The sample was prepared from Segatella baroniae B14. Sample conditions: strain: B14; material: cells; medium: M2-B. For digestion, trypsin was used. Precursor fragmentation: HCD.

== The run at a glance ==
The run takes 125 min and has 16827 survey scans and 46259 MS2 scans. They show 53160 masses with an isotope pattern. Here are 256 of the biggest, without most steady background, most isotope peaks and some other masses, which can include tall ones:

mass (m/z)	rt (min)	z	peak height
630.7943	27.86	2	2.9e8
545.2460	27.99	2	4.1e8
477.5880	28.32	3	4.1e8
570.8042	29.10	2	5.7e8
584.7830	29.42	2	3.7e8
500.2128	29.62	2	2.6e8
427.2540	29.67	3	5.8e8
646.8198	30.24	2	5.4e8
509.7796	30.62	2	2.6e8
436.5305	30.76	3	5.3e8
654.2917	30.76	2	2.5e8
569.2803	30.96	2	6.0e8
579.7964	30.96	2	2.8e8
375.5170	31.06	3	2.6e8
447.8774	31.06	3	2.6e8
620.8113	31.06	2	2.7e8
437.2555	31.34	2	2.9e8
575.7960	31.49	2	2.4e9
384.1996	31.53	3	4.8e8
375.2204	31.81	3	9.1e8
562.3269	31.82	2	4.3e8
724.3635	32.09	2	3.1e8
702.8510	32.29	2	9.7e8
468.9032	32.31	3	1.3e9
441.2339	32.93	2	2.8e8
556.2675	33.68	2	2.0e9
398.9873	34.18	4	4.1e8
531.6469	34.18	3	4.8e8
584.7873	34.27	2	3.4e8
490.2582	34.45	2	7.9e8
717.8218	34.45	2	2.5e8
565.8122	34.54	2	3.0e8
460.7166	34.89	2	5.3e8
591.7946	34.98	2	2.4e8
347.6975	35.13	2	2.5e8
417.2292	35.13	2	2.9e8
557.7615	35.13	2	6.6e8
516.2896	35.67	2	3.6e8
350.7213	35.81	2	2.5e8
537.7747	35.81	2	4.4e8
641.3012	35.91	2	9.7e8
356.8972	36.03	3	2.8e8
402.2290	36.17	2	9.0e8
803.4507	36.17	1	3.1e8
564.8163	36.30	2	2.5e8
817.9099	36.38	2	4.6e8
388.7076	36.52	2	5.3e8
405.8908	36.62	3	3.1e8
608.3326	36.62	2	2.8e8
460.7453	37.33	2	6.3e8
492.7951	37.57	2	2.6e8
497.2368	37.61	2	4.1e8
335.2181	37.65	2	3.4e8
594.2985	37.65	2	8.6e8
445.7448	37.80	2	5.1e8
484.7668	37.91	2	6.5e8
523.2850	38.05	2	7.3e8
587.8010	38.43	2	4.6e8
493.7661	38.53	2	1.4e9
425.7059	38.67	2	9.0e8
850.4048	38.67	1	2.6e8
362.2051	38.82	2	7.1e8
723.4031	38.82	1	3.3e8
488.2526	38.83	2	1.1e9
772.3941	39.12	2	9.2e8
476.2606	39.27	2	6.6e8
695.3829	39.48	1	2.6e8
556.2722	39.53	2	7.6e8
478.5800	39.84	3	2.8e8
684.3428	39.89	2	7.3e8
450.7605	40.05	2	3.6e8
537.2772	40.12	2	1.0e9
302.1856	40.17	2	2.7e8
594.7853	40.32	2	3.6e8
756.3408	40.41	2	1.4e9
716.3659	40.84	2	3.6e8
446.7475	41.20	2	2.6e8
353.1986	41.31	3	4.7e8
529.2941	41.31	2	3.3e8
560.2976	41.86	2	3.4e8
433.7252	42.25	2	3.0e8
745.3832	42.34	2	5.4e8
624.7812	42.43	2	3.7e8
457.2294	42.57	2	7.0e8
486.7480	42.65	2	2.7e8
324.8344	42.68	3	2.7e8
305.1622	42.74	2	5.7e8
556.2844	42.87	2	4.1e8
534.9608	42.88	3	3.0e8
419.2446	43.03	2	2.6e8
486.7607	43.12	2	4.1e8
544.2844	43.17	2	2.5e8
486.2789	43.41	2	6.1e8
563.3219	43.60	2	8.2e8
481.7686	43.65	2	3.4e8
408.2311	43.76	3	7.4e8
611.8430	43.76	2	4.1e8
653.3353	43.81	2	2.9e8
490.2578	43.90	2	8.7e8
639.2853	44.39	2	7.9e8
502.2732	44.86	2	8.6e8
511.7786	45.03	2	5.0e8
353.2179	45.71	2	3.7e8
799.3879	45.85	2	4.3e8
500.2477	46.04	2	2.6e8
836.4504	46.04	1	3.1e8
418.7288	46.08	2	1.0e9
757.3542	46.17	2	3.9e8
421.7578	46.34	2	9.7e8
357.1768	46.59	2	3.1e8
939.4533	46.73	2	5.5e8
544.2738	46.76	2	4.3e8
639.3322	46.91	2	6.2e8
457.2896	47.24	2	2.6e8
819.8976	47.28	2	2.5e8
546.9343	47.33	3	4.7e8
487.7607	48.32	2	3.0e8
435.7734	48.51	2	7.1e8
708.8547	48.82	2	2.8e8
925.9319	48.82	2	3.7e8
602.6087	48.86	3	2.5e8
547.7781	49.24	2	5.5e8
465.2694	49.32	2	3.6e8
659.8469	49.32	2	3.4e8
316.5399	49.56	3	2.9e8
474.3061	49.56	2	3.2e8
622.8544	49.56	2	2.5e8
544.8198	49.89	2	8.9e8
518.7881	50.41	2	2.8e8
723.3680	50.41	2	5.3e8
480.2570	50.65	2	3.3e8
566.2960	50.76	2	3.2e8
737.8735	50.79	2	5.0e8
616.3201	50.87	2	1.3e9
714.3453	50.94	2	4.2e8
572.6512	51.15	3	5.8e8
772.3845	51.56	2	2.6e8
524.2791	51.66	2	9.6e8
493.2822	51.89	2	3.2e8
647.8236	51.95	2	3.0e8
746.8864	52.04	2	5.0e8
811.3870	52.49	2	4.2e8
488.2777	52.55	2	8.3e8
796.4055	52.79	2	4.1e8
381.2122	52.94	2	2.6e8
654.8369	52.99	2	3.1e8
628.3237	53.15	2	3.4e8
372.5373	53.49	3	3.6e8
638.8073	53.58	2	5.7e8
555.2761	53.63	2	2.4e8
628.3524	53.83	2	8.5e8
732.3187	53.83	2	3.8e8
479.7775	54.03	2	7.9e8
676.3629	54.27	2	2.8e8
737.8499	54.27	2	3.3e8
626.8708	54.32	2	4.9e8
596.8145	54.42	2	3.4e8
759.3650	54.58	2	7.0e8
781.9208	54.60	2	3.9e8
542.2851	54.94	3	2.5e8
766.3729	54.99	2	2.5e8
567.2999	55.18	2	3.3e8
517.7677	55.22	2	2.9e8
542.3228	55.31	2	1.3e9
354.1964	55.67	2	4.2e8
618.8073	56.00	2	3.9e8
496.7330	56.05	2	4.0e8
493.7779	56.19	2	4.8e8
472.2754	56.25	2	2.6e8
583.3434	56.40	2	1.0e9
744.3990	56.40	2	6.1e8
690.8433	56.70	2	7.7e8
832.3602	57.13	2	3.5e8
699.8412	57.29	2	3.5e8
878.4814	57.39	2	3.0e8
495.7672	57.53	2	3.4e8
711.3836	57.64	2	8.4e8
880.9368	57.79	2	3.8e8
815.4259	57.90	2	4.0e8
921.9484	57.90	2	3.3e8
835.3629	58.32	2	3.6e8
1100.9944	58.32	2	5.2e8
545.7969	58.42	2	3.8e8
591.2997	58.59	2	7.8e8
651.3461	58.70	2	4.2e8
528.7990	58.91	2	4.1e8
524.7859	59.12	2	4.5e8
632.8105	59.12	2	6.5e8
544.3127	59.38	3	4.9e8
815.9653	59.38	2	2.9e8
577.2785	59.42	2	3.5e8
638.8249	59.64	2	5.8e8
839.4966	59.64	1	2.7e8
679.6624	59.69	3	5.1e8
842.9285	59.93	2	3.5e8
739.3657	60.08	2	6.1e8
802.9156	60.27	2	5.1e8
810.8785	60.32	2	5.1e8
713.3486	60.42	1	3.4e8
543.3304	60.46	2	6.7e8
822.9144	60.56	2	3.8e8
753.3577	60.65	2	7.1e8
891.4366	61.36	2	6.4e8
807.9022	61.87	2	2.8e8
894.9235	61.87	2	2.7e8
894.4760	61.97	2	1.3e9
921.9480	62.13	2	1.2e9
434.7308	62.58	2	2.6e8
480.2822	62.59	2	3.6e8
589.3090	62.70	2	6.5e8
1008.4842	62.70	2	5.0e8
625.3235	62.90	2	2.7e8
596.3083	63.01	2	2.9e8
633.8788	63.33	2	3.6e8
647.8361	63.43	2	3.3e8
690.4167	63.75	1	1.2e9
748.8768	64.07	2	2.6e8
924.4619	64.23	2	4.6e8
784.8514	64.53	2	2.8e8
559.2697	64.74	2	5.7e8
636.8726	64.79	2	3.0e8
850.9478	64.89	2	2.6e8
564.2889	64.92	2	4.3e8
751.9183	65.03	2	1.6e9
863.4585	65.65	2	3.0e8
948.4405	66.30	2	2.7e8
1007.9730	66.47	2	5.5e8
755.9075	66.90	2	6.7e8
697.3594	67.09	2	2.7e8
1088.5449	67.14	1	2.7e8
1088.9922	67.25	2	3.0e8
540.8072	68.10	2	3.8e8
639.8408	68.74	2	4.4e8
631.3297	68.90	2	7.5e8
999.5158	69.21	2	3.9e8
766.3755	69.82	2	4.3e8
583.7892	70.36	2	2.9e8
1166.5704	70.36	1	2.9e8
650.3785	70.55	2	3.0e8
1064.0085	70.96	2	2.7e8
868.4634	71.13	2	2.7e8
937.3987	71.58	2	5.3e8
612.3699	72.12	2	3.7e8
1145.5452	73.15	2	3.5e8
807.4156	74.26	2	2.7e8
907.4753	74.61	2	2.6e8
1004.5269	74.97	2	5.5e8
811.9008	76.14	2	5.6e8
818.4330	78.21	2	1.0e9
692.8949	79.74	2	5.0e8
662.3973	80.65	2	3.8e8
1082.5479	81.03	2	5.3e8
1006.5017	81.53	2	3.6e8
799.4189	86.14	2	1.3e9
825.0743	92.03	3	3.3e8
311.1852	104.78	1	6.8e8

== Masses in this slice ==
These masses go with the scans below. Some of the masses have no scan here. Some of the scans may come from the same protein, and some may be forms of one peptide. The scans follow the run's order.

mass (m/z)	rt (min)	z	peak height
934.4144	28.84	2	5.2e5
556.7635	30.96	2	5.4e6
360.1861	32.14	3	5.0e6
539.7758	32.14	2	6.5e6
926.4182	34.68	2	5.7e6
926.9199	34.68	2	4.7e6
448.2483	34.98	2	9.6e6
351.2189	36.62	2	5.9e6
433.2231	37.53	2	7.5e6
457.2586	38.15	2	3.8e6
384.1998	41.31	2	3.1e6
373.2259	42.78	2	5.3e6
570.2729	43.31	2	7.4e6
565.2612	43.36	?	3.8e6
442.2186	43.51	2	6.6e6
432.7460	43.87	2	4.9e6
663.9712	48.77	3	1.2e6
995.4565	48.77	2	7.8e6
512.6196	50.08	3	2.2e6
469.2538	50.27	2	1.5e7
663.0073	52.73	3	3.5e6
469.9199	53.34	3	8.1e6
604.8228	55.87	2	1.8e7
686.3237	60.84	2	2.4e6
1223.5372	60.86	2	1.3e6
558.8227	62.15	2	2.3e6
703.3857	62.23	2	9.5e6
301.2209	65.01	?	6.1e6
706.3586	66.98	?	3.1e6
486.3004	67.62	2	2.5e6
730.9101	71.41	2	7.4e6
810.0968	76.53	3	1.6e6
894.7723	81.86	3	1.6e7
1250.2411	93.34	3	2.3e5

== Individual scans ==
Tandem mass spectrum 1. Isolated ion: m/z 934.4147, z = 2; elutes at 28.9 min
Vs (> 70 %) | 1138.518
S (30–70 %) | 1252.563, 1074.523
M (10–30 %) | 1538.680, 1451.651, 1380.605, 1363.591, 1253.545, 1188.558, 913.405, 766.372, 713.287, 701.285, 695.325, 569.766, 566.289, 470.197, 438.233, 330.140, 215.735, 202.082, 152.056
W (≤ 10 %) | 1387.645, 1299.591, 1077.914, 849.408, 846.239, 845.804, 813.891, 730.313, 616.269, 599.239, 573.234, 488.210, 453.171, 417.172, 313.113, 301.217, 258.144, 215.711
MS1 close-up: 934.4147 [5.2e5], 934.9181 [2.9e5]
Fragment ions:
1138.518 → y9
1074.523 → y9-CH4SO
1252.563 → y10
438.233 → y3
330.140 → b3
766.372 → y6
695.325 → y5
1188.558 → y10-CH4SO
566.289 → y4
1380.605 → y11
1538.680 → y13
470.197 → b5-H2O
913.405 → y7
713.287 → b7-NH3
569.766 → y9++
202.082 → b2
1363.591 → y11-NH3
1451.651 → y12
616.269 → b6
313.113 → b3-NH3
258.144 → y2-NH3
417.172 → b4
488.210 → b5
849.408 → y7-CH4SO
730.313 → b7
573.234 → int. PQM[+15.9949]AE
599.239 → b6-NH3
Possible identities:
1) SNQSAQNPQM[+15.9949]AEQYQK (0.99)
Protein: Uncharacterized protein (PBR_0176, D8DZW9, Segatella baroniae)

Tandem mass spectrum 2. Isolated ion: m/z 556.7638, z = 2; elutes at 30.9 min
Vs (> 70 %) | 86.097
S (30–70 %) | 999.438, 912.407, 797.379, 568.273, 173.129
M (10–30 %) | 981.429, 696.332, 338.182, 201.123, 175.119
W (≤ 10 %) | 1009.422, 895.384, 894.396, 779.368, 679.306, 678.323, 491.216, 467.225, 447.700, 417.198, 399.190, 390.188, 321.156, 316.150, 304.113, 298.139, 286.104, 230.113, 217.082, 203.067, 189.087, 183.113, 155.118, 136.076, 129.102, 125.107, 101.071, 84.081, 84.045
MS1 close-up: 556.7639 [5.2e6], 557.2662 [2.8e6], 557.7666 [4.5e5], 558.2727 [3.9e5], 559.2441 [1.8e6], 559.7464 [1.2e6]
Fragment ions:
86.097 → imm(L/I)
912.407 → y7
999.438 → y8
797.379 → y6
568.273 → y4
173.129 → a2
338.182 → y2
696.332 → y5
201.123 → b2
175.119 → y1
981.429 → y8-H2O
467.225 → y3
298.139 → b3-H2O
679.306 → y5-NH3
390.188 → y6-H2O++
217.082 → int. DT
316.150 → b3
894.396 → y7-H2O
678.323 → y5-H2O
895.384 → y7-NH3
230.113 → int. TQ
101.071 → imm(Q)
183.113 → b2-H2O
189.087 → int. DT-CO
203.067 → int. SD
286.104 → int. SDT-H2O
304.113 → int. SDT
447.700 → y7-H2O++
84.045 → imm(E-H2O)
491.216 → y8-H2O++
399.190 → y6++
417.198 → b4
136.076 → imm(Y)
321.156 → y2-NH3
779.368 → y6-H2O
Possible identities:
1) LSDTQTEYR (0.99)
Protein: beta-galactosidase (PBR_1222, D8DV22, Segatella baroniae)

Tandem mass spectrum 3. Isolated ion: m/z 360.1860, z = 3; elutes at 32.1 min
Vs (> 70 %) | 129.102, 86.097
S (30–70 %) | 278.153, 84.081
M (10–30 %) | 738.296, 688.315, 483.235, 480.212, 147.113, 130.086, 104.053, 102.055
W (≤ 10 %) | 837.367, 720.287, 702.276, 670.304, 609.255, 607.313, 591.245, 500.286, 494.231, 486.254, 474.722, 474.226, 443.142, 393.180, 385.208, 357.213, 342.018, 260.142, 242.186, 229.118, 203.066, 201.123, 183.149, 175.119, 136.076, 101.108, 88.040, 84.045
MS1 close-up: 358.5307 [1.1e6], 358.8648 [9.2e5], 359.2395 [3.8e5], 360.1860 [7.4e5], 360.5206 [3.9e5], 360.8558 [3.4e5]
Fragment ions:
86.097 → imm(L/I)
129.102 → y1-H2O
84.081 → imm(K-NH3)
278.153 → y2
147.113 → y1
130.086 → y1-NH3
104.053 → imm(M)
102.055 → imm(E)
480.212 → y4
483.235 → y8++
738.296 → y6
84.045 → imm(E-H2O)
837.367 → y7
393.180 → y3
229.118 → int. VE
609.255 → y5
474.722 → y8-NH3++
474.226 → y8-H2O++
720.287 → y6-H2O
260.142 → y2-H2O
201.123 → int. VE-CO
591.245 → y5-H2O
242.186 → b2
357.213 → int. KVE
486.254 → int. KVEE
101.108 → imm(K)
88.040 → imm(D)
203.066 → int. SD
Possible identities:
1) IKVEESDMK (0.99)
Protein: Uncharacterized protein (PBR_0176, D8DZW9, Segatella baroniae)

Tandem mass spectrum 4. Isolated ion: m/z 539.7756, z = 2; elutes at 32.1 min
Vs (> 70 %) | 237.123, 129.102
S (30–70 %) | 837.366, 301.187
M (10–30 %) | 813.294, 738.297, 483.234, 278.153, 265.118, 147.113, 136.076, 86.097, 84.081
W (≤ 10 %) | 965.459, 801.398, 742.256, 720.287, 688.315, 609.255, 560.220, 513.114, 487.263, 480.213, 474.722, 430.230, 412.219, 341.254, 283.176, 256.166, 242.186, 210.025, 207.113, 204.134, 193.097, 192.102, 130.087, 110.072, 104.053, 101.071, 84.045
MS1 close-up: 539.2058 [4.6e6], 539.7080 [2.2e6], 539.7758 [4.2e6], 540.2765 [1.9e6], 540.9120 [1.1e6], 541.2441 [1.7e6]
The same neutral mass as scan 3, at another charge and at about the same time. Shared peaks include that scan's b2, y1, y2, y4, y5, y6, y7 and y8++.
Fragment ions:
129.102 → y1-H2O
837.366 → y7
278.153 → y2
84.081 → imm(K-NH3)
86.097 → imm(L/I)
483.234 → y8++
147.113 → y1
738.297 → y6
242.186 → b2
130.087 → y1-NH3
609.255 → y5
341.254 → b3
480.213 → y4
801.398 → b7
965.459 → y8
84.045 → imm(E-H2O)
474.722 → y8-NH3++
104.053 → imm(M)
720.287 → y6-H2O
Possible identities:
1) IKVEESDMK (0.99)
Protein: Uncharacterized protein (PBR_0176, D8DZW9, Segatella baroniae)

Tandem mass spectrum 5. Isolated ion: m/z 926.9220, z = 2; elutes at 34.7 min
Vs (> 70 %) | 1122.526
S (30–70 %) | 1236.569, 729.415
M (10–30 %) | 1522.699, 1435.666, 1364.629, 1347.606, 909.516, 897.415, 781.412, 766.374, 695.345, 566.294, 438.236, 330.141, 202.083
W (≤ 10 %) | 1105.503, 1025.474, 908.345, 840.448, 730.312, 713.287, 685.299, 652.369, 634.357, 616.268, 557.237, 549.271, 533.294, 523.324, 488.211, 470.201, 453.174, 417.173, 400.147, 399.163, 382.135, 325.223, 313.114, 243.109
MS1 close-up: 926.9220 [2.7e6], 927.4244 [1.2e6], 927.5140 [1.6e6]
Fragment ions:
1122.526 → y9
1236.569 → y10
766.374 → y6
897.415 → y7
566.294 → y4
438.236 → y3
330.141 → b3
1435.666 → y12
1364.629 → y11
1522.699 → y13
1347.606 → y11-NH3
202.083 → b2
713.287 → b7-NH3
470.201 → b5-H2O
313.114 → b3-NH3
685.299 → int. PQMAEQ
417.173 → b4
1105.503 → y9-NH3
488.211 → b5
730.312 → b7
243.109 → int. NQ
399.163 → b4-H2O
616.268 → b6
557.237 → int. PQMAE
549.271 → y4-NH3
1025.474 → y8
400.147 → b4-NH3
Possible identities:
1) SNQSAQNPQMAEQYQK selected as M+1 (0.99)
Protein: Uncharacterized protein (PBR_0176, D8DZW9, Segatella baroniae)

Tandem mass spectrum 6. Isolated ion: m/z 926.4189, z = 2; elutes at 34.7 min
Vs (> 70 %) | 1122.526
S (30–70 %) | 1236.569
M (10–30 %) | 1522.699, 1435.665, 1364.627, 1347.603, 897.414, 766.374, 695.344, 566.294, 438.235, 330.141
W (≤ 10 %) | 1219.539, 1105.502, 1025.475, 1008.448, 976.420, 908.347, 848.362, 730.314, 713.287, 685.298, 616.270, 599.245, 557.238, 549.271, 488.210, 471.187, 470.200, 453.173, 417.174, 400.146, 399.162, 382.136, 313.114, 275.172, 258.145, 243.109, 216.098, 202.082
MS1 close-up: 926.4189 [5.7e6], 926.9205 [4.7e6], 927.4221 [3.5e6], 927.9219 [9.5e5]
Against scan 1, the neutral mass is about 15.99 Da lighter. Recurring here: scan 1's b3, b4, b5, b6, b7, y3, y4 and y6. Moved by the same mass: that scan's y7 to 897.414, y9 to 1122.526, y10 to 1236.569, y11 to 1364.627, y12 to 1435.665.
Fragment ions:
1122.526 → y9
1236.569 → y10
766.374 → y6
897.414 → y7
1522.699 → y13
1364.627 → y11
566.294 → y4
1435.665 → y12
1347.603 → y11-NH3
330.141 → b3
438.235 → y3
713.287 → b7-NH3
470.200 → b5-H2O
685.298 → int. PQMAEQ
488.210 → b5
417.174 → b4
202.082 → b2
313.114 → b3-NH3
730.314 → b7
1105.502 → y9-NH3
616.270 → b6
243.109 → int. NQ
399.162 → b4-H2O
549.271 → y4-NH3
1025.475 → y8
471.187 → b5-NH3
599.245 → b6-NH3
400.146 → b4-NH3
275.172 → y2
1219.539 → y10-NH3
258.145 → y2-NH3
557.238 → int. PQMAE
1008.448 → y8-NH3
216.098 → int. QS
Possible identities:
1) SNQSAQNPQMAEQYQK (0.99)
Protein: Uncharacterized protein (PBR_0176, D8DZW9, Segatella baroniae)

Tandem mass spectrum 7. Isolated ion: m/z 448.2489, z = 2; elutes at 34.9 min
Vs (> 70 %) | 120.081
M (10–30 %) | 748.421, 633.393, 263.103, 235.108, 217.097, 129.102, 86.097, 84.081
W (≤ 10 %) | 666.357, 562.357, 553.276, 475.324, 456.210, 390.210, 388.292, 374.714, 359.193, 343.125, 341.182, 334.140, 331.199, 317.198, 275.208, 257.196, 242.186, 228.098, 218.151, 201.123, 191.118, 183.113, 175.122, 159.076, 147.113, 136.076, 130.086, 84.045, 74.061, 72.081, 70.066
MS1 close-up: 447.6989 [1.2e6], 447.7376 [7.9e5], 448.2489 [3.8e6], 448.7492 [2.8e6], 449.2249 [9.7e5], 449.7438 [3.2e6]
Fragment ions:
120.081 → imm(F)
263.103 → b2
129.102 → y1-H2O
633.393 → y6
235.108 → a2
748.421 → y7
86.097 → imm(L/I)
84.081 → imm(K-NH3)
147.113 → y1
562.357 → y5
130.086 → y1-NH3
275.208 → y2
475.324 → y4
201.123 → int. SL
242.186 → int. LK
334.140 → b3
374.714 → y7++
317.198 → y6++
159.076 → int. AS
183.113 → int. SL-H2O
388.292 → y3
257.196 → y2-H2O
359.193 → int. ASSL
Possible identities:
1) FDASSLKK (0.99)
Protein: Uncharacterized protein (PBR_0176, D8DZW9, Segatella baroniae)

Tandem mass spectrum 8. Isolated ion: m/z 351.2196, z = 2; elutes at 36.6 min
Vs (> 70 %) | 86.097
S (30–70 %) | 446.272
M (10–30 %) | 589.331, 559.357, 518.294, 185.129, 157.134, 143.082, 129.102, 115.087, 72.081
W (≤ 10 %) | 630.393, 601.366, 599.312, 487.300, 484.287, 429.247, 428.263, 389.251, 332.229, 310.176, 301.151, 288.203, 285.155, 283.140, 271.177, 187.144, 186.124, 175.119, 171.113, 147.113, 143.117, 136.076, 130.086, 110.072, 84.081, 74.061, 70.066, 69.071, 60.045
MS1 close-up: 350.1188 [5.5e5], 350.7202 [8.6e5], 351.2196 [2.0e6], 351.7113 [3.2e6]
Fragment ions:
86.097 → imm(L/I)
446.272 → y4
115.087 → a2
559.357 → y5
157.134 → int. AL-CO
143.082 → b2
185.129 → int. AL
175.119 → y1
389.251 → y3
271.177 → y2-NH3
428.263 → y4-H2O
288.203 → y2
630.393 → y6
171.113 → int. LG
143.117 → int. LG-CO
429.247 → y4-NH3
74.061 → imm(T)
Possible identities:
1) AALGTIR (0.99)
Protein: Uncharacterized protein (PBR_0176, D8DZW9, Segatella baroniae)

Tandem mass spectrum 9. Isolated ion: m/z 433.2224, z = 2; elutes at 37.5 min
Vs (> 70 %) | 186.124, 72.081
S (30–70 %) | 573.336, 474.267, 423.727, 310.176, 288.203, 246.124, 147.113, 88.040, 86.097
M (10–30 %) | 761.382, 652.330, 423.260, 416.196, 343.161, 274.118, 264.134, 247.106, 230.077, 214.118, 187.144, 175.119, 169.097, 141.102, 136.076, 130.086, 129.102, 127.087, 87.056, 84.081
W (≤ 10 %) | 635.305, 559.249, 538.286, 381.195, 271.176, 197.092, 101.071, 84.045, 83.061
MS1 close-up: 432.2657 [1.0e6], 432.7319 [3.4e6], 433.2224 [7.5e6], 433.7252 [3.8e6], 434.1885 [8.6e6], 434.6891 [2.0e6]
Fragment ions:
72.081 → imm(V)
186.124 → a2
88.040 → imm(D)
310.176 → y2
86.097 → imm(L/I)
147.113 → y1
652.330 → y5
136.076 → imm(Y)
343.161 → int. NDL
129.102 → y1-H2O
84.081 → imm(K-NH3)
87.056 → a1
130.086 → y1-NH3
230.077 → int. ND
214.118 → b2
423.260 → y3
538.286 → y4
635.305 → y5-NH3
197.092 → b2-NH3
Possible identities:
1) NVNDLYK (0.99)
Protein: Uncharacterized protein (PBR_1689, D8DVT1, Segatella baroniae)

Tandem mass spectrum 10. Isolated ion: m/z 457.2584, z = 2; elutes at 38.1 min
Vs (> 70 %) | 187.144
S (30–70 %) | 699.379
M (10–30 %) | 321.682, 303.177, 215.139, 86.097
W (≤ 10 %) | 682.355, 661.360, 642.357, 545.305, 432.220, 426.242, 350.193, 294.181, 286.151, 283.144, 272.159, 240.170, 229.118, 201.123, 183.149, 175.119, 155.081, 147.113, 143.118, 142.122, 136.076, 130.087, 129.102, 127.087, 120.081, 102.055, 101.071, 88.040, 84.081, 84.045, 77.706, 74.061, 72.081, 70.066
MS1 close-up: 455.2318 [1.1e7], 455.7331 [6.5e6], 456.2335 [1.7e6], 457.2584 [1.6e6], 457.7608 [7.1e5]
Fragment ions:
187.144 → a2
699.379 → y6
86.097 → imm(L/I)
321.682 → y5++
215.139 → b2
303.177 → y2
70.066 → imm(P)
432.220 → y3
155.081 → int. GP
545.305 → y4
101.071 → imm(Q)
642.357 → y5
175.119 → y1
127.087 → int. GP-CO
350.193 → y6++
74.061 → a1
84.045 → imm(E-H2O)
682.355 → y6-NH3
272.159 → b3
102.055 → imm(E)
286.151 → y2-NH3
Possible identities:
1) TIGPIEQR (0.90)

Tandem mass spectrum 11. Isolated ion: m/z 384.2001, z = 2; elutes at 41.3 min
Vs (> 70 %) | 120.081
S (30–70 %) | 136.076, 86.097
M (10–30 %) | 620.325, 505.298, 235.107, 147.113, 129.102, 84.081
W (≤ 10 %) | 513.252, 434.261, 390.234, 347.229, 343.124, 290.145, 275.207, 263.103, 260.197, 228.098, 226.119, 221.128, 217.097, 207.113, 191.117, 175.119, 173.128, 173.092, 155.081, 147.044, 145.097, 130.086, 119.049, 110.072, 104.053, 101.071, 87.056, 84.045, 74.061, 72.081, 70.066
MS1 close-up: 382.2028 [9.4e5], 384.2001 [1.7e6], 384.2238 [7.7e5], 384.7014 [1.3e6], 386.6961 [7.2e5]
Relative to scan 7, this peptide measures about 128.10 Da lighter. Shared peaks include that scan's b2 and y1. Shifted by that mass: scan 7's y3 to 260.197 (y2 here), y4 to 347.229 (y3 here), y5 to 434.261 (y4 here), y6 to 505.298 (y5 here), y7 to 620.325 (y6 here).
Fragment ions:
120.081 → imm(F)
86.097 → imm(L/I)
129.102 → y1-H2O
147.113 → y1
505.298 → y5
84.081 → imm(K-NH3)
235.107 → a2
620.325 → y6
130.086 → y1-NH3
263.103 → b2
260.197 → y2
434.261 → y4
347.229 → y3
Possible identities:
1) FDASSLK (0.99)
Protein: Uncharacterized protein (PBR_0176, D8DZW9, Segatella baroniae)

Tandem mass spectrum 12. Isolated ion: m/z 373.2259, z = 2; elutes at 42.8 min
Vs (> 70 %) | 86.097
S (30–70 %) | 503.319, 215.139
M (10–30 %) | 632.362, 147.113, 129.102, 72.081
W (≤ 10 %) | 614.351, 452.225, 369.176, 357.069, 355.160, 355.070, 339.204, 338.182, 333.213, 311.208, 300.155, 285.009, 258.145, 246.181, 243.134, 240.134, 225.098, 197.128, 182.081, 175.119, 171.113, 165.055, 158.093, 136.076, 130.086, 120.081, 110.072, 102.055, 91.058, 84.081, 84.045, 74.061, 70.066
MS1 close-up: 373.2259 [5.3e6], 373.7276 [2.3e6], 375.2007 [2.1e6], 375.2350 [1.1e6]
Fragment ions:
86.097 → imm(L/I)
215.139 → a2
503.319 → y5
632.362 → y6
147.113 → y1
72.081 → imm(V)
129.102 → y1-H2O
333.213 → y3
243.134 → b2
84.081 → imm(K-NH3)
246.181 → y2
130.086 → y1-NH3
102.055 → imm(E)
258.145 → int. GLS
614.351 → y6-H2O
240.134 → int. GLS-H2O
171.113 → int. GL
300.155 → b3
84.045 → imm(E-H2O)
Possible identities:
1) LEGLSVK (0.99)
Protein: Uncharacterized protein (PBR_1689, D8DVT1, Segatella baroniae)

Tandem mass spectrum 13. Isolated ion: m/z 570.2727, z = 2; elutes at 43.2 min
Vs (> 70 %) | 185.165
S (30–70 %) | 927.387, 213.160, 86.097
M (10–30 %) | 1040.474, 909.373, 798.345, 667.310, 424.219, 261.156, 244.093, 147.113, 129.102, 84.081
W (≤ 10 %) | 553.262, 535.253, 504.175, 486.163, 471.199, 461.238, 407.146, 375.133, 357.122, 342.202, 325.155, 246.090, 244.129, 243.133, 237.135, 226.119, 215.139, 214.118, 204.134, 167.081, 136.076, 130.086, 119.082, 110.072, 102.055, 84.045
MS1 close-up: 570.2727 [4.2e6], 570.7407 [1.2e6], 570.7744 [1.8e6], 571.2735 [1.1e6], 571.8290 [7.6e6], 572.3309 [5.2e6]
Fragment ions:
185.165 → a2
86.097 → imm(L/I)
927.387 → y7
213.160 → b2
798.345 → y6
129.102 → y1-H2O
84.081 → imm(K-NH3)
424.219 → y3
261.156 → y2
667.310 → y5
909.373 → y7-H2O
1040.474 → y8
244.093 → int. NE
147.113 → y1
136.076 → imm(Y)
243.133 → int. LE
215.139 → int. LE-CO
375.133 → int. EMN
504.175 → int. EMNE
553.262 → y4
342.202 → b3
357.122 → int. EMN-H2O
130.086 → y1-NH3
244.129 → y2-NH3
102.055 → imm(E)
84.045 → imm(E-H2O)
535.253 → y4-H2O
246.090 → int. MN
Possible identities:
1) VLEMNEYNK (0.99)
Protein: Uncharacterized protein (PBR_1689, D8DVT1, Segatella baroniae)

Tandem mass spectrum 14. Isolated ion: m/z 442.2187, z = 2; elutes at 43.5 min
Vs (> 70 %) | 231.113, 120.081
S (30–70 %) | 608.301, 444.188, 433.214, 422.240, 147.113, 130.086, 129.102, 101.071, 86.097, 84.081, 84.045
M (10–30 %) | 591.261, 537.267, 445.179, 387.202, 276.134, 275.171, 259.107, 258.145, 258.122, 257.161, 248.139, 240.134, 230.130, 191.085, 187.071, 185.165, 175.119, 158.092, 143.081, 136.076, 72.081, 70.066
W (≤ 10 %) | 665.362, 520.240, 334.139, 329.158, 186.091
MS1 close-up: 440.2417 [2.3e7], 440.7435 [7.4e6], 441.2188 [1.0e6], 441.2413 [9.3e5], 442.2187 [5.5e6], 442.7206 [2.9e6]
Fragment ions:
120.081 → imm(F)
129.102 → y1-H2O
84.081 → imm(K-NH3)
147.113 → y1
84.045 → imm(Q-NH3)
444.188 → b4-H2O
608.301 → y5
101.071 → a1
130.086 → y1-NH3
422.240 → y3
433.214 → parent-H2O++
537.267 → y4
258.145 → y2-NH3
276.134 → b2
591.261 → b5-H2O
248.139 → a2
259.107 → b2-NH3
275.171 → y2
257.161 → y2-H2O
187.071 → int. AD
258.122 → b2-H2O
329.158 → b3-H2O
334.139 → int. FAD
520.240 → y4-NH3
Possible identities:
1) QFADFQK (0.95)
Protein: Uncharacterized protein (PBR_0176, D8DZW9, Segatella baroniae)

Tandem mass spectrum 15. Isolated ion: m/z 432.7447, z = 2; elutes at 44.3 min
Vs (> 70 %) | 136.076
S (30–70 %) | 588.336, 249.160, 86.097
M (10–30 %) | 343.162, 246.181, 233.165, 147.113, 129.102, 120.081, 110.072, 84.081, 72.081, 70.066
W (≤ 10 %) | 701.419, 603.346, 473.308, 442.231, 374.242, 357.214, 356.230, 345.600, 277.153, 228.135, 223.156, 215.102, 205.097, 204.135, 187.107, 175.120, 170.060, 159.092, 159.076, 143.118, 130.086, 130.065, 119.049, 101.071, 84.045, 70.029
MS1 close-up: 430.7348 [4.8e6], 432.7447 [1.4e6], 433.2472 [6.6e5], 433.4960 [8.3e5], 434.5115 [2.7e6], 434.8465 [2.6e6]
Fragment ions:
136.076 → imm(Y)
86.097 → imm(L/I)
249.160 → a2
588.336 → y5
343.162 → int. DVQ
129.102 → y1-H2O
84.081 → imm(K-NH3)
72.081 → imm(V)
147.113 → y1
246.181 → y2
473.308 → y4
101.071 → imm(Q)
130.086 → y1-NH3
701.419 → y6
228.135 → int. VQ
215.102 → int. DV
187.107 → int. DV-CO
357.214 → y3-NH3
374.242 → y3
84.045 → imm(Q-NH3)
356.230 → y3-H2O
442.231 → int. DVQV
277.153 → b2
Possible identities:
1) YIDVQVK (0.99)
Protein: Uncharacterized protein (PBR_0176, D8DZW9, Segatella baroniae)

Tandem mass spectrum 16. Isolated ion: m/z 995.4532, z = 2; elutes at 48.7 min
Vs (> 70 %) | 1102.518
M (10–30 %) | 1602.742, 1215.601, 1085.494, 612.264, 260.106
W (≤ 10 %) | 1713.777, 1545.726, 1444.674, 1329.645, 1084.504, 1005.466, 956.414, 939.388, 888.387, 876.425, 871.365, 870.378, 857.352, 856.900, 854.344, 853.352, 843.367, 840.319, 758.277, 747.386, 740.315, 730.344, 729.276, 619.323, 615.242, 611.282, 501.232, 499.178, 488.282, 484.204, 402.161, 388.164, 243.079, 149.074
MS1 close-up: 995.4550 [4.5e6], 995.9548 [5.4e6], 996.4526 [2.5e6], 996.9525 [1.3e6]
Fragment ions:
1102.518 → y9
260.106 → b2
1602.742 → y14
1215.601 → y10
1085.494 → y9-NH3
888.387 → b8
619.323 → y5
488.282 → y4
876.425 → y7
1329.645 → y11
747.386 → y6
1444.674 → y12
484.204 → int. PEEQ
388.164 → b3
871.365 → b8-NH3
1713.777 → y15-NH3
758.277 → b7-NH3
870.378 → b8-H2O
243.079 → b2-NH3
402.161 → int. QGTD
1545.726 → y13
615.242 → int. PEEQM
1084.504 → y9-H2O
1005.466 → y8
856.900 → y15-H2O++
Possible identities:
1) MQQGTDNLPEEQMNQVK (0.99)
Protein: Uncharacterized protein (PBR_0176, D8DZW9, Segatella baroniae)

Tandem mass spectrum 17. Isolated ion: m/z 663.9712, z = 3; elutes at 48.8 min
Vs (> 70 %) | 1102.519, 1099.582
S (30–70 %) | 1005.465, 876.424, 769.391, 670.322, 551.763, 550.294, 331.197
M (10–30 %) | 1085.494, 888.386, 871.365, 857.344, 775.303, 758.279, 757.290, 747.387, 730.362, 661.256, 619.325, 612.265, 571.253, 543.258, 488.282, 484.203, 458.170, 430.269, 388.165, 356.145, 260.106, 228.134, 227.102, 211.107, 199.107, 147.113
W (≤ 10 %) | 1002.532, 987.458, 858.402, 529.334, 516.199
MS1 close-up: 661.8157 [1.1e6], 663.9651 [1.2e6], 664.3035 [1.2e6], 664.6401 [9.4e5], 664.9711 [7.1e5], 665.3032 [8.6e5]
Same neutral mass as scan 16, at another charge and at about the same time. Recurring here: scan 16's b3, b8, y4, y5, y6, y7, y8 and y9.
Fragment ions:
1102.519 → y9
551.763 → y9++
876.424 → y7
1005.465 → y8
775.303 → b7
228.134 → int. NL
227.102 → int. PE
619.325 → y5
488.282 → y4
199.107 → int. PE-CO
758.279 → b7-NH3
747.387 → y6
484.203 → int. PEEQ
888.386 → b8
356.145 → int. PEE
147.113 → y1
260.106 → b2
1085.494 → y9-NH3
661.256 → b6
388.165 → b3
871.365 → b8-NH3
757.290 → b7-H2O
987.458 → y8-H2O
Possible identities:
1) MQQGTDNLPEEQMNQVK (0.99)
Protein: Uncharacterized protein (PBR_0176, D8DZW9, Segatella baroniae)

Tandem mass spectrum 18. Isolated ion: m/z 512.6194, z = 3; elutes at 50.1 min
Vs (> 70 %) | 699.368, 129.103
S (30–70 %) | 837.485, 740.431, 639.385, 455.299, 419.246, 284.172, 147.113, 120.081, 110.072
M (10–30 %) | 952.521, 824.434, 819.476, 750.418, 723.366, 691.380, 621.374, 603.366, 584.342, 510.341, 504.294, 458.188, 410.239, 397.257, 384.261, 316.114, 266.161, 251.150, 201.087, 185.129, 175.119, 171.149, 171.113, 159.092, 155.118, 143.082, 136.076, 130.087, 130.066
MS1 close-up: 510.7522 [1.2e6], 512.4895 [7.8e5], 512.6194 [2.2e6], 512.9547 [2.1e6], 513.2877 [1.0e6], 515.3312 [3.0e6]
Fragment ions:
129.103 → y1-H2O
699.368 → b7
837.485 → y7
110.072 → imm(H)
284.172 → y2
419.246 → y7++
740.431 → y6
639.385 → y5
455.299 → b5
147.113 → y1
130.087 → y1-NH3
266.161 → y2-H2O
397.257 → y3
584.342 → b6
510.341 → y4
143.082 → int. AA
316.114 → int. AED
384.261 → b4
251.150 → int. LH
819.476 → y7-H2O
621.374 → y5-H2O
410.239 → y7-H2O++
185.129 → int. LA
201.087 → int. AE
691.380 → int. PTEILH
Possible identities:
1) KLAAAEDPTEILHK (0.99)
Protein: Uncharacterized protein (PBR_0176, D8DZW9, Segatella baroniae)

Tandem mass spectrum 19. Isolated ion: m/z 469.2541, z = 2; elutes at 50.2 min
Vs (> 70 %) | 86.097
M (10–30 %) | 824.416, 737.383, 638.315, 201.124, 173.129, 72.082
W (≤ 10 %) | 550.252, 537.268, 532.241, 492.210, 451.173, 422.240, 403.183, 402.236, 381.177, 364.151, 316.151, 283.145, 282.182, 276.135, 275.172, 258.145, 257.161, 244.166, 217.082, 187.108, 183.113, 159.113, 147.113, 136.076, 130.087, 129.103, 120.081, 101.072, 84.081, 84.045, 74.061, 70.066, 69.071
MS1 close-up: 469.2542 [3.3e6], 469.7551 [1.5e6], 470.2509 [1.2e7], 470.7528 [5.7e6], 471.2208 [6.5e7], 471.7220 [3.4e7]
Fragment ions:
86.097 → imm(L/I)
173.129 → a2
72.082 → imm(V)
201.124 → b2
824.416 → y7
638.315 → y5
737.383 → y6
422.240 → y3
120.081 → imm(F)
129.103 → y1-H2O
258.145 → y2-NH3
275.172 → y2
147.113 → y1
537.268 → y4
159.113 → int. SV-CO
276.135 → int. FQ
84.081 → imm(K-NH3)
183.113 → b2-H2O
257.161 → y2-H2O
187.108 → int. SV
130.087 → y1-NH3
84.045 → imm(Q-NH3)
282.182 → b3-H2O
364.151 → int. TDF
403.183 → int. SVTD
316.151 → int. VTD
217.082 → int. TD
101.072 → imm(Q)
74.061 → imm(T)
492.210 → int. TDFQ
Possible identities:
1) ISVTDFQK (0.99)
Protein: Uncharacterized protein (PBR_0176, D8DZW9, Segatella baroniae)

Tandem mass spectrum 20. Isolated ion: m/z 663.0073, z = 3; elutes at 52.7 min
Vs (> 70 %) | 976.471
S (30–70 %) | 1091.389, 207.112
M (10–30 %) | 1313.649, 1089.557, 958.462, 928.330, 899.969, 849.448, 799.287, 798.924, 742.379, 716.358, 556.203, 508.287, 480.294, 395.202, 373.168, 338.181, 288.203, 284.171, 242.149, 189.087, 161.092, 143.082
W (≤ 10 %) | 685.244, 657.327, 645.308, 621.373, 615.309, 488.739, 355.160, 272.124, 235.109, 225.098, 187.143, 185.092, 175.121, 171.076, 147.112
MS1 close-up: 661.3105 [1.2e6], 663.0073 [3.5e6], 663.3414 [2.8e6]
Fragment ions:
976.471 → y8
207.112 → y3++
742.379 → y13++
899.969 → y16++
1089.557 → y9
798.924 → y14++
849.448 → y15++
958.462 → y8-H2O
189.087 → b2
373.168 → b4-H2O
161.092 → a2
284.171 → y2
338.181 → int. ISH
716.358 → y6
395.202 → y3-H2O
1313.649 → y11
272.124 → b3-H2O
657.327 → y11++
225.098 → int. SH
171.076 → b2-H2O
147.112 → y1
488.739 → y8++
615.309 → y5
Possible identities:
1) STTTLGISHLPYTTTEHK (0.99)
Protein: Uncharacterized protein (PBR_1689, D8DVT1, Segatella baroniae)

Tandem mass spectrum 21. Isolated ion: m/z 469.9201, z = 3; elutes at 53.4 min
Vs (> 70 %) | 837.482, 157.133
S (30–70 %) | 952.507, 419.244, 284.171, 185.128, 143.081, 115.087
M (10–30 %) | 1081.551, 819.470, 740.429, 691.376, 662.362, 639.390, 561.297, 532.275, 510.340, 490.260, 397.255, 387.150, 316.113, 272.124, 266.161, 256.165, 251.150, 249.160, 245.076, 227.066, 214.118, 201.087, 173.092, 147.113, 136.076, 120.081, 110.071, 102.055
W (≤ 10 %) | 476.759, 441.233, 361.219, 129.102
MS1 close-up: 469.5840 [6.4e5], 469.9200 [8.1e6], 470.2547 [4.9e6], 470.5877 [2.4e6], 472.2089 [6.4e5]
Against scan 18, the neutral mass is about 128.10 Da lighter. Shared peaks include scan 18's y1, y2, y3, y4, y6, y7 and y7++. Shifted by that mass: scan 18's b4 to 256.165 (b3 here).
Fragment ions:
837.482 → y7
157.133 → a2
143.081 → int. AA
185.128 → b2
419.244 → y7++
115.087 → int. AA-CO
284.171 → y2
952.507 → y8
316.113 → int. AED
201.087 → int. AE
740.429 → y6
397.255 → y3
110.071 → imm(H)
510.340 → y4
266.161 → y2-H2O
819.470 → y7-H2O
173.092 → int. AE-CO
1081.551 → y9
387.150 → int. AAED
245.076 → int. ED
691.376 → int. PTEILH
147.113 → y1
214.118 → int. AAA
102.055 → imm(E)
251.150 → int. LH
256.165 → b3
272.124 → int. AAE
227.066 → int. ED-H2O
532.275 → y9-H2O++
476.759 → y8++
129.102 → y1-H2O
441.233 → int. PTEI
Possible identities:
1) LAAAEDPTEILHK (0.99)
Protein: Uncharacterized protein (PBR_0176, D8DZW9, Segatella baroniae)

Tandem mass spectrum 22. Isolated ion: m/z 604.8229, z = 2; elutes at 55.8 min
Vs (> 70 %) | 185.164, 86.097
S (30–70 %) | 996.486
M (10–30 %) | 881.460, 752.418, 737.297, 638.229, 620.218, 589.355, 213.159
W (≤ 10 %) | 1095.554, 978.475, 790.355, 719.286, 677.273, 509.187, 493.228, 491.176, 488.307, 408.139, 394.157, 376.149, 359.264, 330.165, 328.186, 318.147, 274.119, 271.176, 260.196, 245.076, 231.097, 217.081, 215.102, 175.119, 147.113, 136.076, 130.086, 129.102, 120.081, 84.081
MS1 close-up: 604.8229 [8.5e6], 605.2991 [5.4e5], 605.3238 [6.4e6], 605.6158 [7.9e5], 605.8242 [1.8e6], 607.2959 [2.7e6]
Fragment ions:
185.164 → a2
86.097 → imm(L/I)
996.486 → y8
213.159 → b2
752.418 → y6
589.355 → y5
881.460 → y7
147.113 → y1
260.196 → y2
129.102 → y1-H2O
359.264 → y3
1095.554 → y9
245.076 → int. DE
328.186 → b3
136.076 → imm(Y)
408.139 → int. DEY
330.165 → int. TEV
84.081 → imm(K-NH3)
488.307 → y4
509.187 → int. DEYT
130.086 → y1-NH3
394.157 → int. EYT
376.149 → int. EYT-H2O
493.228 → int. YTEV
215.102 → int. VD
231.097 → int. TE
978.475 → y8-H2O
217.081 → int. DE-CO
Possible identities:
1) LVDEYTEVIK (0.99)
Protein: Uncharacterized protein (PBR_0176, D8DZW9, Segatella baroniae)

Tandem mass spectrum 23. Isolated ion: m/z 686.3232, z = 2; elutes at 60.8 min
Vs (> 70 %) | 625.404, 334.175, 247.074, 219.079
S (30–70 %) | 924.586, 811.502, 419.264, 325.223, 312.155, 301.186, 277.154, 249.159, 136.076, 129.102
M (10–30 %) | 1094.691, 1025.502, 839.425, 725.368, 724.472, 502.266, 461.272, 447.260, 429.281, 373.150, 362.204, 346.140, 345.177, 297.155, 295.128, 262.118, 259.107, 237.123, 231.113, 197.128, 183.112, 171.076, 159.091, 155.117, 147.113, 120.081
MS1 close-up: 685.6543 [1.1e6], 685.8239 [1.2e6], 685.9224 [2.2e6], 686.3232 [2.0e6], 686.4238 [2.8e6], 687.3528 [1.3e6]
Fragment ions:
247.074 → b2
219.079 → a2
136.076 → imm(Y)
129.102 → y1-H2O
1025.502 → y8
839.425 → y7
159.091 → imm(W)
461.272 → y4
362.204 → y3
346.140 → b3
147.113 → y1
345.177 → y3-NH3
Possible identities:
1) DMVWNTYVQSK selected as M+1 (0.99)
Protein: Uncharacterized protein (PBR_0176, D8DZW9, Segatella baroniae)

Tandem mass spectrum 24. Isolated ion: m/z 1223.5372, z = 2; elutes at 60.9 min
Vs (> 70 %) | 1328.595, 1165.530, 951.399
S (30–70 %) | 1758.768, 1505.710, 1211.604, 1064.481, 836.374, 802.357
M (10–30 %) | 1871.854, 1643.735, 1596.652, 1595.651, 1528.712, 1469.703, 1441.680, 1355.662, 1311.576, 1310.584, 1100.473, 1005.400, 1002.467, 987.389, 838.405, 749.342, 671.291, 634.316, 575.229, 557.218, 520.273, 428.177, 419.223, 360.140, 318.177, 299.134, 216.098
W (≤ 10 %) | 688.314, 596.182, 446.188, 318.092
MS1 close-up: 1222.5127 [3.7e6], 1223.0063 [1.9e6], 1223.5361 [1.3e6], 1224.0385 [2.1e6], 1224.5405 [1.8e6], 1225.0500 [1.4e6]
Fragment ions:
1328.595 → y12
951.399 → y9
1165.530 → y11
836.374 → y8
1064.481 → y10
1758.768 → y16
1528.712 → y14
634.316 → y6
1441.680 → y13
575.229 → b5
1643.735 → y15
1871.854 → y17
216.098 → b2
428.177 → b4-H2O
419.223 → y4
360.140 → int. TEE
987.389 → b9-H2O
1311.576 → y12-NH3
557.218 → b5-H2O
318.177 → y3
520.273 → y5
749.342 → y7
299.134 → b3-H2O
671.291 → b6-NH3
1005.400 → b9
1310.584 → y12-H2O
1100.473 → b10-H2O
688.314 → b6
318.092 → int. DDS
446.188 → b4
Possible identities:
1) NTTEELDDSIYTIDSDNTTGNK (0.99)
Protein: Uncharacterized protein (PBR_1689, D8DVT1, Segatella baroniae)

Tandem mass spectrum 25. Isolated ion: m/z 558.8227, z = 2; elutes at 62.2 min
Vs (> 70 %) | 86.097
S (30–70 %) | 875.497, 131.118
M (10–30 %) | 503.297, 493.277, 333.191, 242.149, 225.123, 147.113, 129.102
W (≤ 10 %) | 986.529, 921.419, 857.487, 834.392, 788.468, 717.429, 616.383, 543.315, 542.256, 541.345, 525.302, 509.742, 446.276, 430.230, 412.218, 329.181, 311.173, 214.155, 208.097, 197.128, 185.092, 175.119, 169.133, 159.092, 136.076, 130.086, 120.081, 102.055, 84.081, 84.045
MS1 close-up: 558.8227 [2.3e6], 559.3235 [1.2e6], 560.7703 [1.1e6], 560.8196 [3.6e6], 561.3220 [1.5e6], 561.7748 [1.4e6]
Fragment ions:
86.097 → imm(L/I)
875.497 → y8
242.149 → b2
333.191 → y2
503.297 → y4
225.123 → b2-NH3
147.113 → y1
493.277 → y9-H2O++
129.102 → y1-H2O
717.429 → y6
84.081 → imm(K-NH3)
616.383 → y5
986.529 → y9-NH3
788.468 → y7
130.086 → y1-NH3
159.092 → imm(W)
84.045 → imm(Q-NH3)
446.276 → y3
329.181 → b3
857.487 → y8-H2O
214.155 → a2
311.173 → b3-H2O
Possible identities:
1) LQSATIGLWK (0.99)
Protein: beta-galactosidase (PBR_1222, D8DV22, Segatella baroniae)

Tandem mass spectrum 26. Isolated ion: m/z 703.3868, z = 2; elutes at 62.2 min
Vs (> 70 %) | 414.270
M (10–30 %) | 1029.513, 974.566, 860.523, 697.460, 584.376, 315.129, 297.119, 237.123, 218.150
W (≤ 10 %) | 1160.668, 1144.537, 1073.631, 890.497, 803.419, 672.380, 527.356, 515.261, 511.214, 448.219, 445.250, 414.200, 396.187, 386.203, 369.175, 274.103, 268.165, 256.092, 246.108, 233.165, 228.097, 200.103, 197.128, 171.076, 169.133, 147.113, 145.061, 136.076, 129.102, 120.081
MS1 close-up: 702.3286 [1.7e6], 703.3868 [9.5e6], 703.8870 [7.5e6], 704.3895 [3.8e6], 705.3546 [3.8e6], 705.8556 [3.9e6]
Fragment ions:
414.270 → y4
974.566 → y9
584.376 → y6
697.460 → y7
218.150 → y2
315.129 → b4-H2O
860.523 → y8
268.165 → int. GIP
414.200 → b5-H2O
228.097 → b3-H2O
246.108 → b3
448.219 → int. NYLG
147.113 → y1
136.076 → imm(Y)
197.128 → int. PV
129.102 → y1-H2O
1073.631 → y10
169.133 → int. PV-CO
527.356 → y5
1160.668 → y11
145.061 → b2
Possible identities:
1) SGTSVNYLGIPVAK (0.99)
Protein: Uncharacterized protein (PBR_0176, D8DZW9, Segatella baroniae)

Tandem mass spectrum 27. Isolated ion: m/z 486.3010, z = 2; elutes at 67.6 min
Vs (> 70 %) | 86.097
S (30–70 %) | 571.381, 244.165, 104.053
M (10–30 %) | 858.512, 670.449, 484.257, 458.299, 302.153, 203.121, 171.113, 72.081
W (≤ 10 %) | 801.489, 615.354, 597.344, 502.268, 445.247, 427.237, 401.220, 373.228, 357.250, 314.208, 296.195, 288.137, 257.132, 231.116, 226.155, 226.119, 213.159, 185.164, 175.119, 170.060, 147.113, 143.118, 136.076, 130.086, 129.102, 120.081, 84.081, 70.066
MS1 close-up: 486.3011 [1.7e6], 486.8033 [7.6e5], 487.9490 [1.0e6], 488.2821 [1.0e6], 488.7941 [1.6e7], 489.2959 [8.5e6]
Fragment ions:
86.097 → imm(L/I)
244.165 → y2
104.053 → imm(M)
571.381 → y5
670.449 → y6
858.512 → y8
171.113 → b2
302.153 → b3
458.299 → y4
203.121 → int. MV-CO
72.081 → imm(V)
129.102 → y1-H2O
357.250 → y3
143.118 → a2
226.155 → y2-H2O
70.066 → imm(P)
801.489 → y7
147.113 → y1
288.137 → int. GMV
314.208 → int. VIT
231.116 → int. MV
84.081 → imm(K-NH3)
597.344 → b6-H2O
401.220 → b4
373.228 → a4
296.195 → int. VIT-H2O
213.159 → int. VI
445.247 → int. MVIT
615.354 → b6
130.086 → y1-NH3
185.164 → int. VI-CO
Possible identities:
1) LGMVITLPK (0.99)
Protein: beta-galactosidase (PBR_1222, D8DV22, Segatella baroniae)

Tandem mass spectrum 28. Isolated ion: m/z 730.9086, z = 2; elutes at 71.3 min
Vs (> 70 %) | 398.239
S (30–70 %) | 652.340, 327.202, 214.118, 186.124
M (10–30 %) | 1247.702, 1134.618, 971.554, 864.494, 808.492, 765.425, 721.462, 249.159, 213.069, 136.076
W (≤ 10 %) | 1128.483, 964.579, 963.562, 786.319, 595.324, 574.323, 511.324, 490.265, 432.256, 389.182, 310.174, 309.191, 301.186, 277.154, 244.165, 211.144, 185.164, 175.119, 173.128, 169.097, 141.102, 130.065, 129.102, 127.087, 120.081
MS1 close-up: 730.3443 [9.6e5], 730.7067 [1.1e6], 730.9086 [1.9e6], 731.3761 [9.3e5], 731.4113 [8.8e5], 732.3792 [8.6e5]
Fragment ions:
398.239 → y4
186.124 → a2
214.118 → b2
327.202 → b3
971.554 → y9
136.076 → imm(Y)
808.492 → y8
721.462 → y7
1134.618 → y10
1247.702 → y11
249.159 → int. LY-CO
277.154 → int. LY
244.165 → y2
511.324 → y5
301.186 → y3
129.102 → y1-H2O
490.265 → b4
309.191 → b3-H2O
211.144 → int. PL
310.174 → b3-NH3
Possible identities:
1) NVLYYSPLIPGPK (0.99)
Protein: Uncharacterized protein (PBR_1689, D8DVT1, Segatella baroniae)
Likely also present: LEDDAQNLNDVVVIGYGTVR (3+), giving y1 175.119, y4 432.256, y6 652.340, y7 765.425, y8 864.494, y9 963.562, b10 1128.483

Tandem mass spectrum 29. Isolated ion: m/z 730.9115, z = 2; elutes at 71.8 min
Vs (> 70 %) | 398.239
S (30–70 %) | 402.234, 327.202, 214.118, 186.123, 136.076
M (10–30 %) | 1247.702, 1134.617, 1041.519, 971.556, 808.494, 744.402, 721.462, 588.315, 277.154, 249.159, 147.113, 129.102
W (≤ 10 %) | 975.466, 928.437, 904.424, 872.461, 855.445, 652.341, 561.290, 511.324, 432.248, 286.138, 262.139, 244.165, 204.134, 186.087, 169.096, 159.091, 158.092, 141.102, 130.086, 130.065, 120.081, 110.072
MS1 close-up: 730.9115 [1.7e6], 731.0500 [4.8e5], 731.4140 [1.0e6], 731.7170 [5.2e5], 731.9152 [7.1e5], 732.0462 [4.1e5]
The same precursor as scan 28 and at about the same time. Recurring here: that scan's y2, y4, y5, y7, y8, y9, y10 and y11.
Fragment ions:
398.239 → y4
186.123 → a2
214.118 → b2
136.076 → imm(Y)
327.202 → b3
971.556 → y9
721.462 → y7
1134.617 → y10
808.494 → y8
249.159 → int. LY-CO
1247.702 → y11
129.102 → y1-H2O
277.154 → int. LY
147.113 → y1
244.165 → y2
130.086 → y1-NH3
511.324 → y5
Possible identities:
1) NVLYYSPLIPGPK (0.99)
Protein: Uncharacterized protein (PBR_1689, D8DVT1, Segatella baroniae)
Likely also present: IGDMSALHYNIADLDEGLDK (3+), giving y2 262.139, b3 286.138, y5 561.290, y8 904.424, y9 975.466

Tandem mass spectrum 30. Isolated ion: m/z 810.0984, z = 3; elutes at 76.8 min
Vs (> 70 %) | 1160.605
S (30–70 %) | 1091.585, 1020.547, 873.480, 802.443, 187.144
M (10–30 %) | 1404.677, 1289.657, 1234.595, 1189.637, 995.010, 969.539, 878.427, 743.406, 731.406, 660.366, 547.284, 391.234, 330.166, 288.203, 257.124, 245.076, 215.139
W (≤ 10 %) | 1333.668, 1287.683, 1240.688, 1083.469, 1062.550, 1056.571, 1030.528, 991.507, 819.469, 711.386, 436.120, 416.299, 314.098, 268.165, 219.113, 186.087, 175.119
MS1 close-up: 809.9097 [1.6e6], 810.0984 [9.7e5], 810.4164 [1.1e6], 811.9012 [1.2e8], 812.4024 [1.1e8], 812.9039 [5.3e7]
Fragment ions:
969.539 → y9
186.087 → b2
1056.571 → y10
1240.688 → y12
175.119 → y1
Possible identities:
1) QGQQIYTQQIALSPALLEAAER (0.60)
Protein: beta-galactosidase (PBR_1222, D8DV22, Segatella baroniae), if the peptide is right

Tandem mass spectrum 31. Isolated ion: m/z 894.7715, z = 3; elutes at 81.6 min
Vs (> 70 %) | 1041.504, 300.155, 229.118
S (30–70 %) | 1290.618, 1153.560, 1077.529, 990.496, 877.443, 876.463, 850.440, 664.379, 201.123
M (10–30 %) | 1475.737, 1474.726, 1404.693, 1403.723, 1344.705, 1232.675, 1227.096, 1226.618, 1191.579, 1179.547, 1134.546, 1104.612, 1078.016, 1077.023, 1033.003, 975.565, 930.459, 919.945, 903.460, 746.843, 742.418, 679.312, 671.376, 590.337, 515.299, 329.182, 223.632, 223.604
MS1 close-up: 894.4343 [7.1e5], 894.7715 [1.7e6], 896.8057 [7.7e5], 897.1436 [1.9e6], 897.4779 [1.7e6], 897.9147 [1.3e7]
Fragment ions:
229.118 → b2
300.155 → b3
1041.504 → y18++
201.123 → a2
1290.618 → y11
990.496 → y9
1153.560 → y10
1077.529 → b10
1134.546 → y20++
903.460 → y8
1475.737 → y13 13C
590.337 → y5
1077.023 → y19++
679.312 → int. PFSFEA
1226.618 → y22++
1403.723 → y12
1033.003 → y18-NH3++
930.459 → b9
329.182 → y3-NH3
1474.726 → y13
Possible identities:
1) VEALDAPFSFEALHYSPTDMLQAK selected as M+2 (0.99)
Protein: beta-galactosidase (PBR_1222, D8DV22, Segatella baroniae)

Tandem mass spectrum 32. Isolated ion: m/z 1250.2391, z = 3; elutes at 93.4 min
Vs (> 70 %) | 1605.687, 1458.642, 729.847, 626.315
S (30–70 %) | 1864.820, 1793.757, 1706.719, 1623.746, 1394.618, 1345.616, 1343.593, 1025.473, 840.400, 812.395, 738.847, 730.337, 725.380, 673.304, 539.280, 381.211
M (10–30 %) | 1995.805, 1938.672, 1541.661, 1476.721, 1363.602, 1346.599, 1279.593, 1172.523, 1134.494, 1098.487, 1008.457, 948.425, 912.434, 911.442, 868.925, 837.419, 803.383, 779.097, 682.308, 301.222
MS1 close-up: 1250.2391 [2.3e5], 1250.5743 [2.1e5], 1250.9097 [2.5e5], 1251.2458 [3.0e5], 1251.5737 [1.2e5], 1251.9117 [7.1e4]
Fragment ions: none made
Possible identities: unknown

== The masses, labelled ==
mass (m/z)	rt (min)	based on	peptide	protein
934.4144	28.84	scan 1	SNQSAQNPQM[+15.9949]AEQYQK	Uncharacterized protein (D8DZW9)
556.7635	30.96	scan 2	LSDTQTEYR	beta-galactosidase (D8DV22)
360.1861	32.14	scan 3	IKVEESDMK	Uncharacterized protein (D8DZW9)
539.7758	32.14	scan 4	IKVEESDMK	Uncharacterized protein (D8DZW9)
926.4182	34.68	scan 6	SNQSAQNPQMAEQYQK	Uncharacterized protein (D8DZW9)
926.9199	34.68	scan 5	SNQSAQNPQMAEQYQK selected as M+1	Uncharacterized protein (D8DZW9)
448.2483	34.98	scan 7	FDASSLKK	Uncharacterized protein (D8DZW9)
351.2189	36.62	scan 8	AALGTIR	Uncharacterized protein (D8DZW9)
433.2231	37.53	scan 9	NVNDLYK	Uncharacterized protein (D8DVT1)
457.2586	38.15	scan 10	TIGPIEQR	-
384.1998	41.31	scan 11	FDASSLK	Uncharacterized protein (D8DZW9)
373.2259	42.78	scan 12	LEGLSVK	Uncharacterized protein (D8DVT1)
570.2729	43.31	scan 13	VLEMNEYNK	Uncharacterized protein (D8DVT1)
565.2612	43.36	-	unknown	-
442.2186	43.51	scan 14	QFADFQK	Uncharacterized protein (D8DZW9)
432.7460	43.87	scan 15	YIDVQVK	Uncharacterized protein (D8DZW9)
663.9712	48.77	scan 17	MQQGTDNLPEEQMNQVK	Uncharacterized protein (D8DZW9)
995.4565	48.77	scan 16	MQQGTDNLPEEQMNQVK	Uncharacterized protein (D8DZW9)
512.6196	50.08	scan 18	KLAAAEDPTEILHK	Uncharacterized protein (D8DZW9)
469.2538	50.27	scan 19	ISVTDFQK	Uncharacterized protein (D8DZW9)
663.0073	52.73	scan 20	STTTLGISHLPYTTTEHK	Uncharacterized protein (D8DVT1)
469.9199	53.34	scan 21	LAAAEDPTEILHK	Uncharacterized protein (D8DZW9)
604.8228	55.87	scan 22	LVDEYTEVIK	Uncharacterized protein (D8DZW9)
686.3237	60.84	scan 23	DMVWNTYVQSK selected as M+1	Uncharacterized protein (D8DZW9)
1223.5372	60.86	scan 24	NTTEELDDSIYTIDSDNTTGNK	Uncharacterized protein (D8DVT1)
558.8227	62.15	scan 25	LQSATIGLWK	beta-galactosidase (D8DV22)
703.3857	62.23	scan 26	SGTSVNYLGIPVAK	Uncharacterized protein (D8DZW9)
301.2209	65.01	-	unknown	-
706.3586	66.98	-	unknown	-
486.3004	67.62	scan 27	LGMVITLPK	beta-galactosidase (D8DV22)
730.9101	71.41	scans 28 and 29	NVLYYSPLIPGPK	Uncharacterized protein (D8DVT1)
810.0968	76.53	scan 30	QGQQIYTQQIALSPALLEAAER (uncertain)	beta-galactosidase (D8DV22), if the peptide is right
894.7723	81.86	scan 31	VEALDAPFSFEALHYSPTDMLQAK selected as M+2	beta-galactosidase (D8DV22)
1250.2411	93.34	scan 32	unknown	-

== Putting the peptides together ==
- Scans 1, 3, 4, 5, 6, 7, 8, 11, 14, 15, 16, 17, 18, 19, 21, 22, 23 and 26: 14 peptides of Uncharacterized protein (PBR_0176, D8DZW9, Segatella baroniae). These scans cover residues 2-8, 53-98, 141-148, 155-170, 234-242, 263-269 and 281-315 of its 714 residues.
- Scans 2, 25, 27 and 31: 4 peptides of beta-galactosidase (PBR_1222, D8DV22, Segatella baroniae). These scans cover residues 852-860, 898-906, 926-935 and 972-995 of its 1046 residues. Scan 30 may belong here too.
- Scans 9, 12, 13, 20, 24, 28 and 29: 6 peptides of Uncharacterized protein (PBR_1689, D8DVT1, Segatella baroniae). These scans cover residues 22-43, 95-101, 181-205, 309-317 and 369-381 of its 406 residues.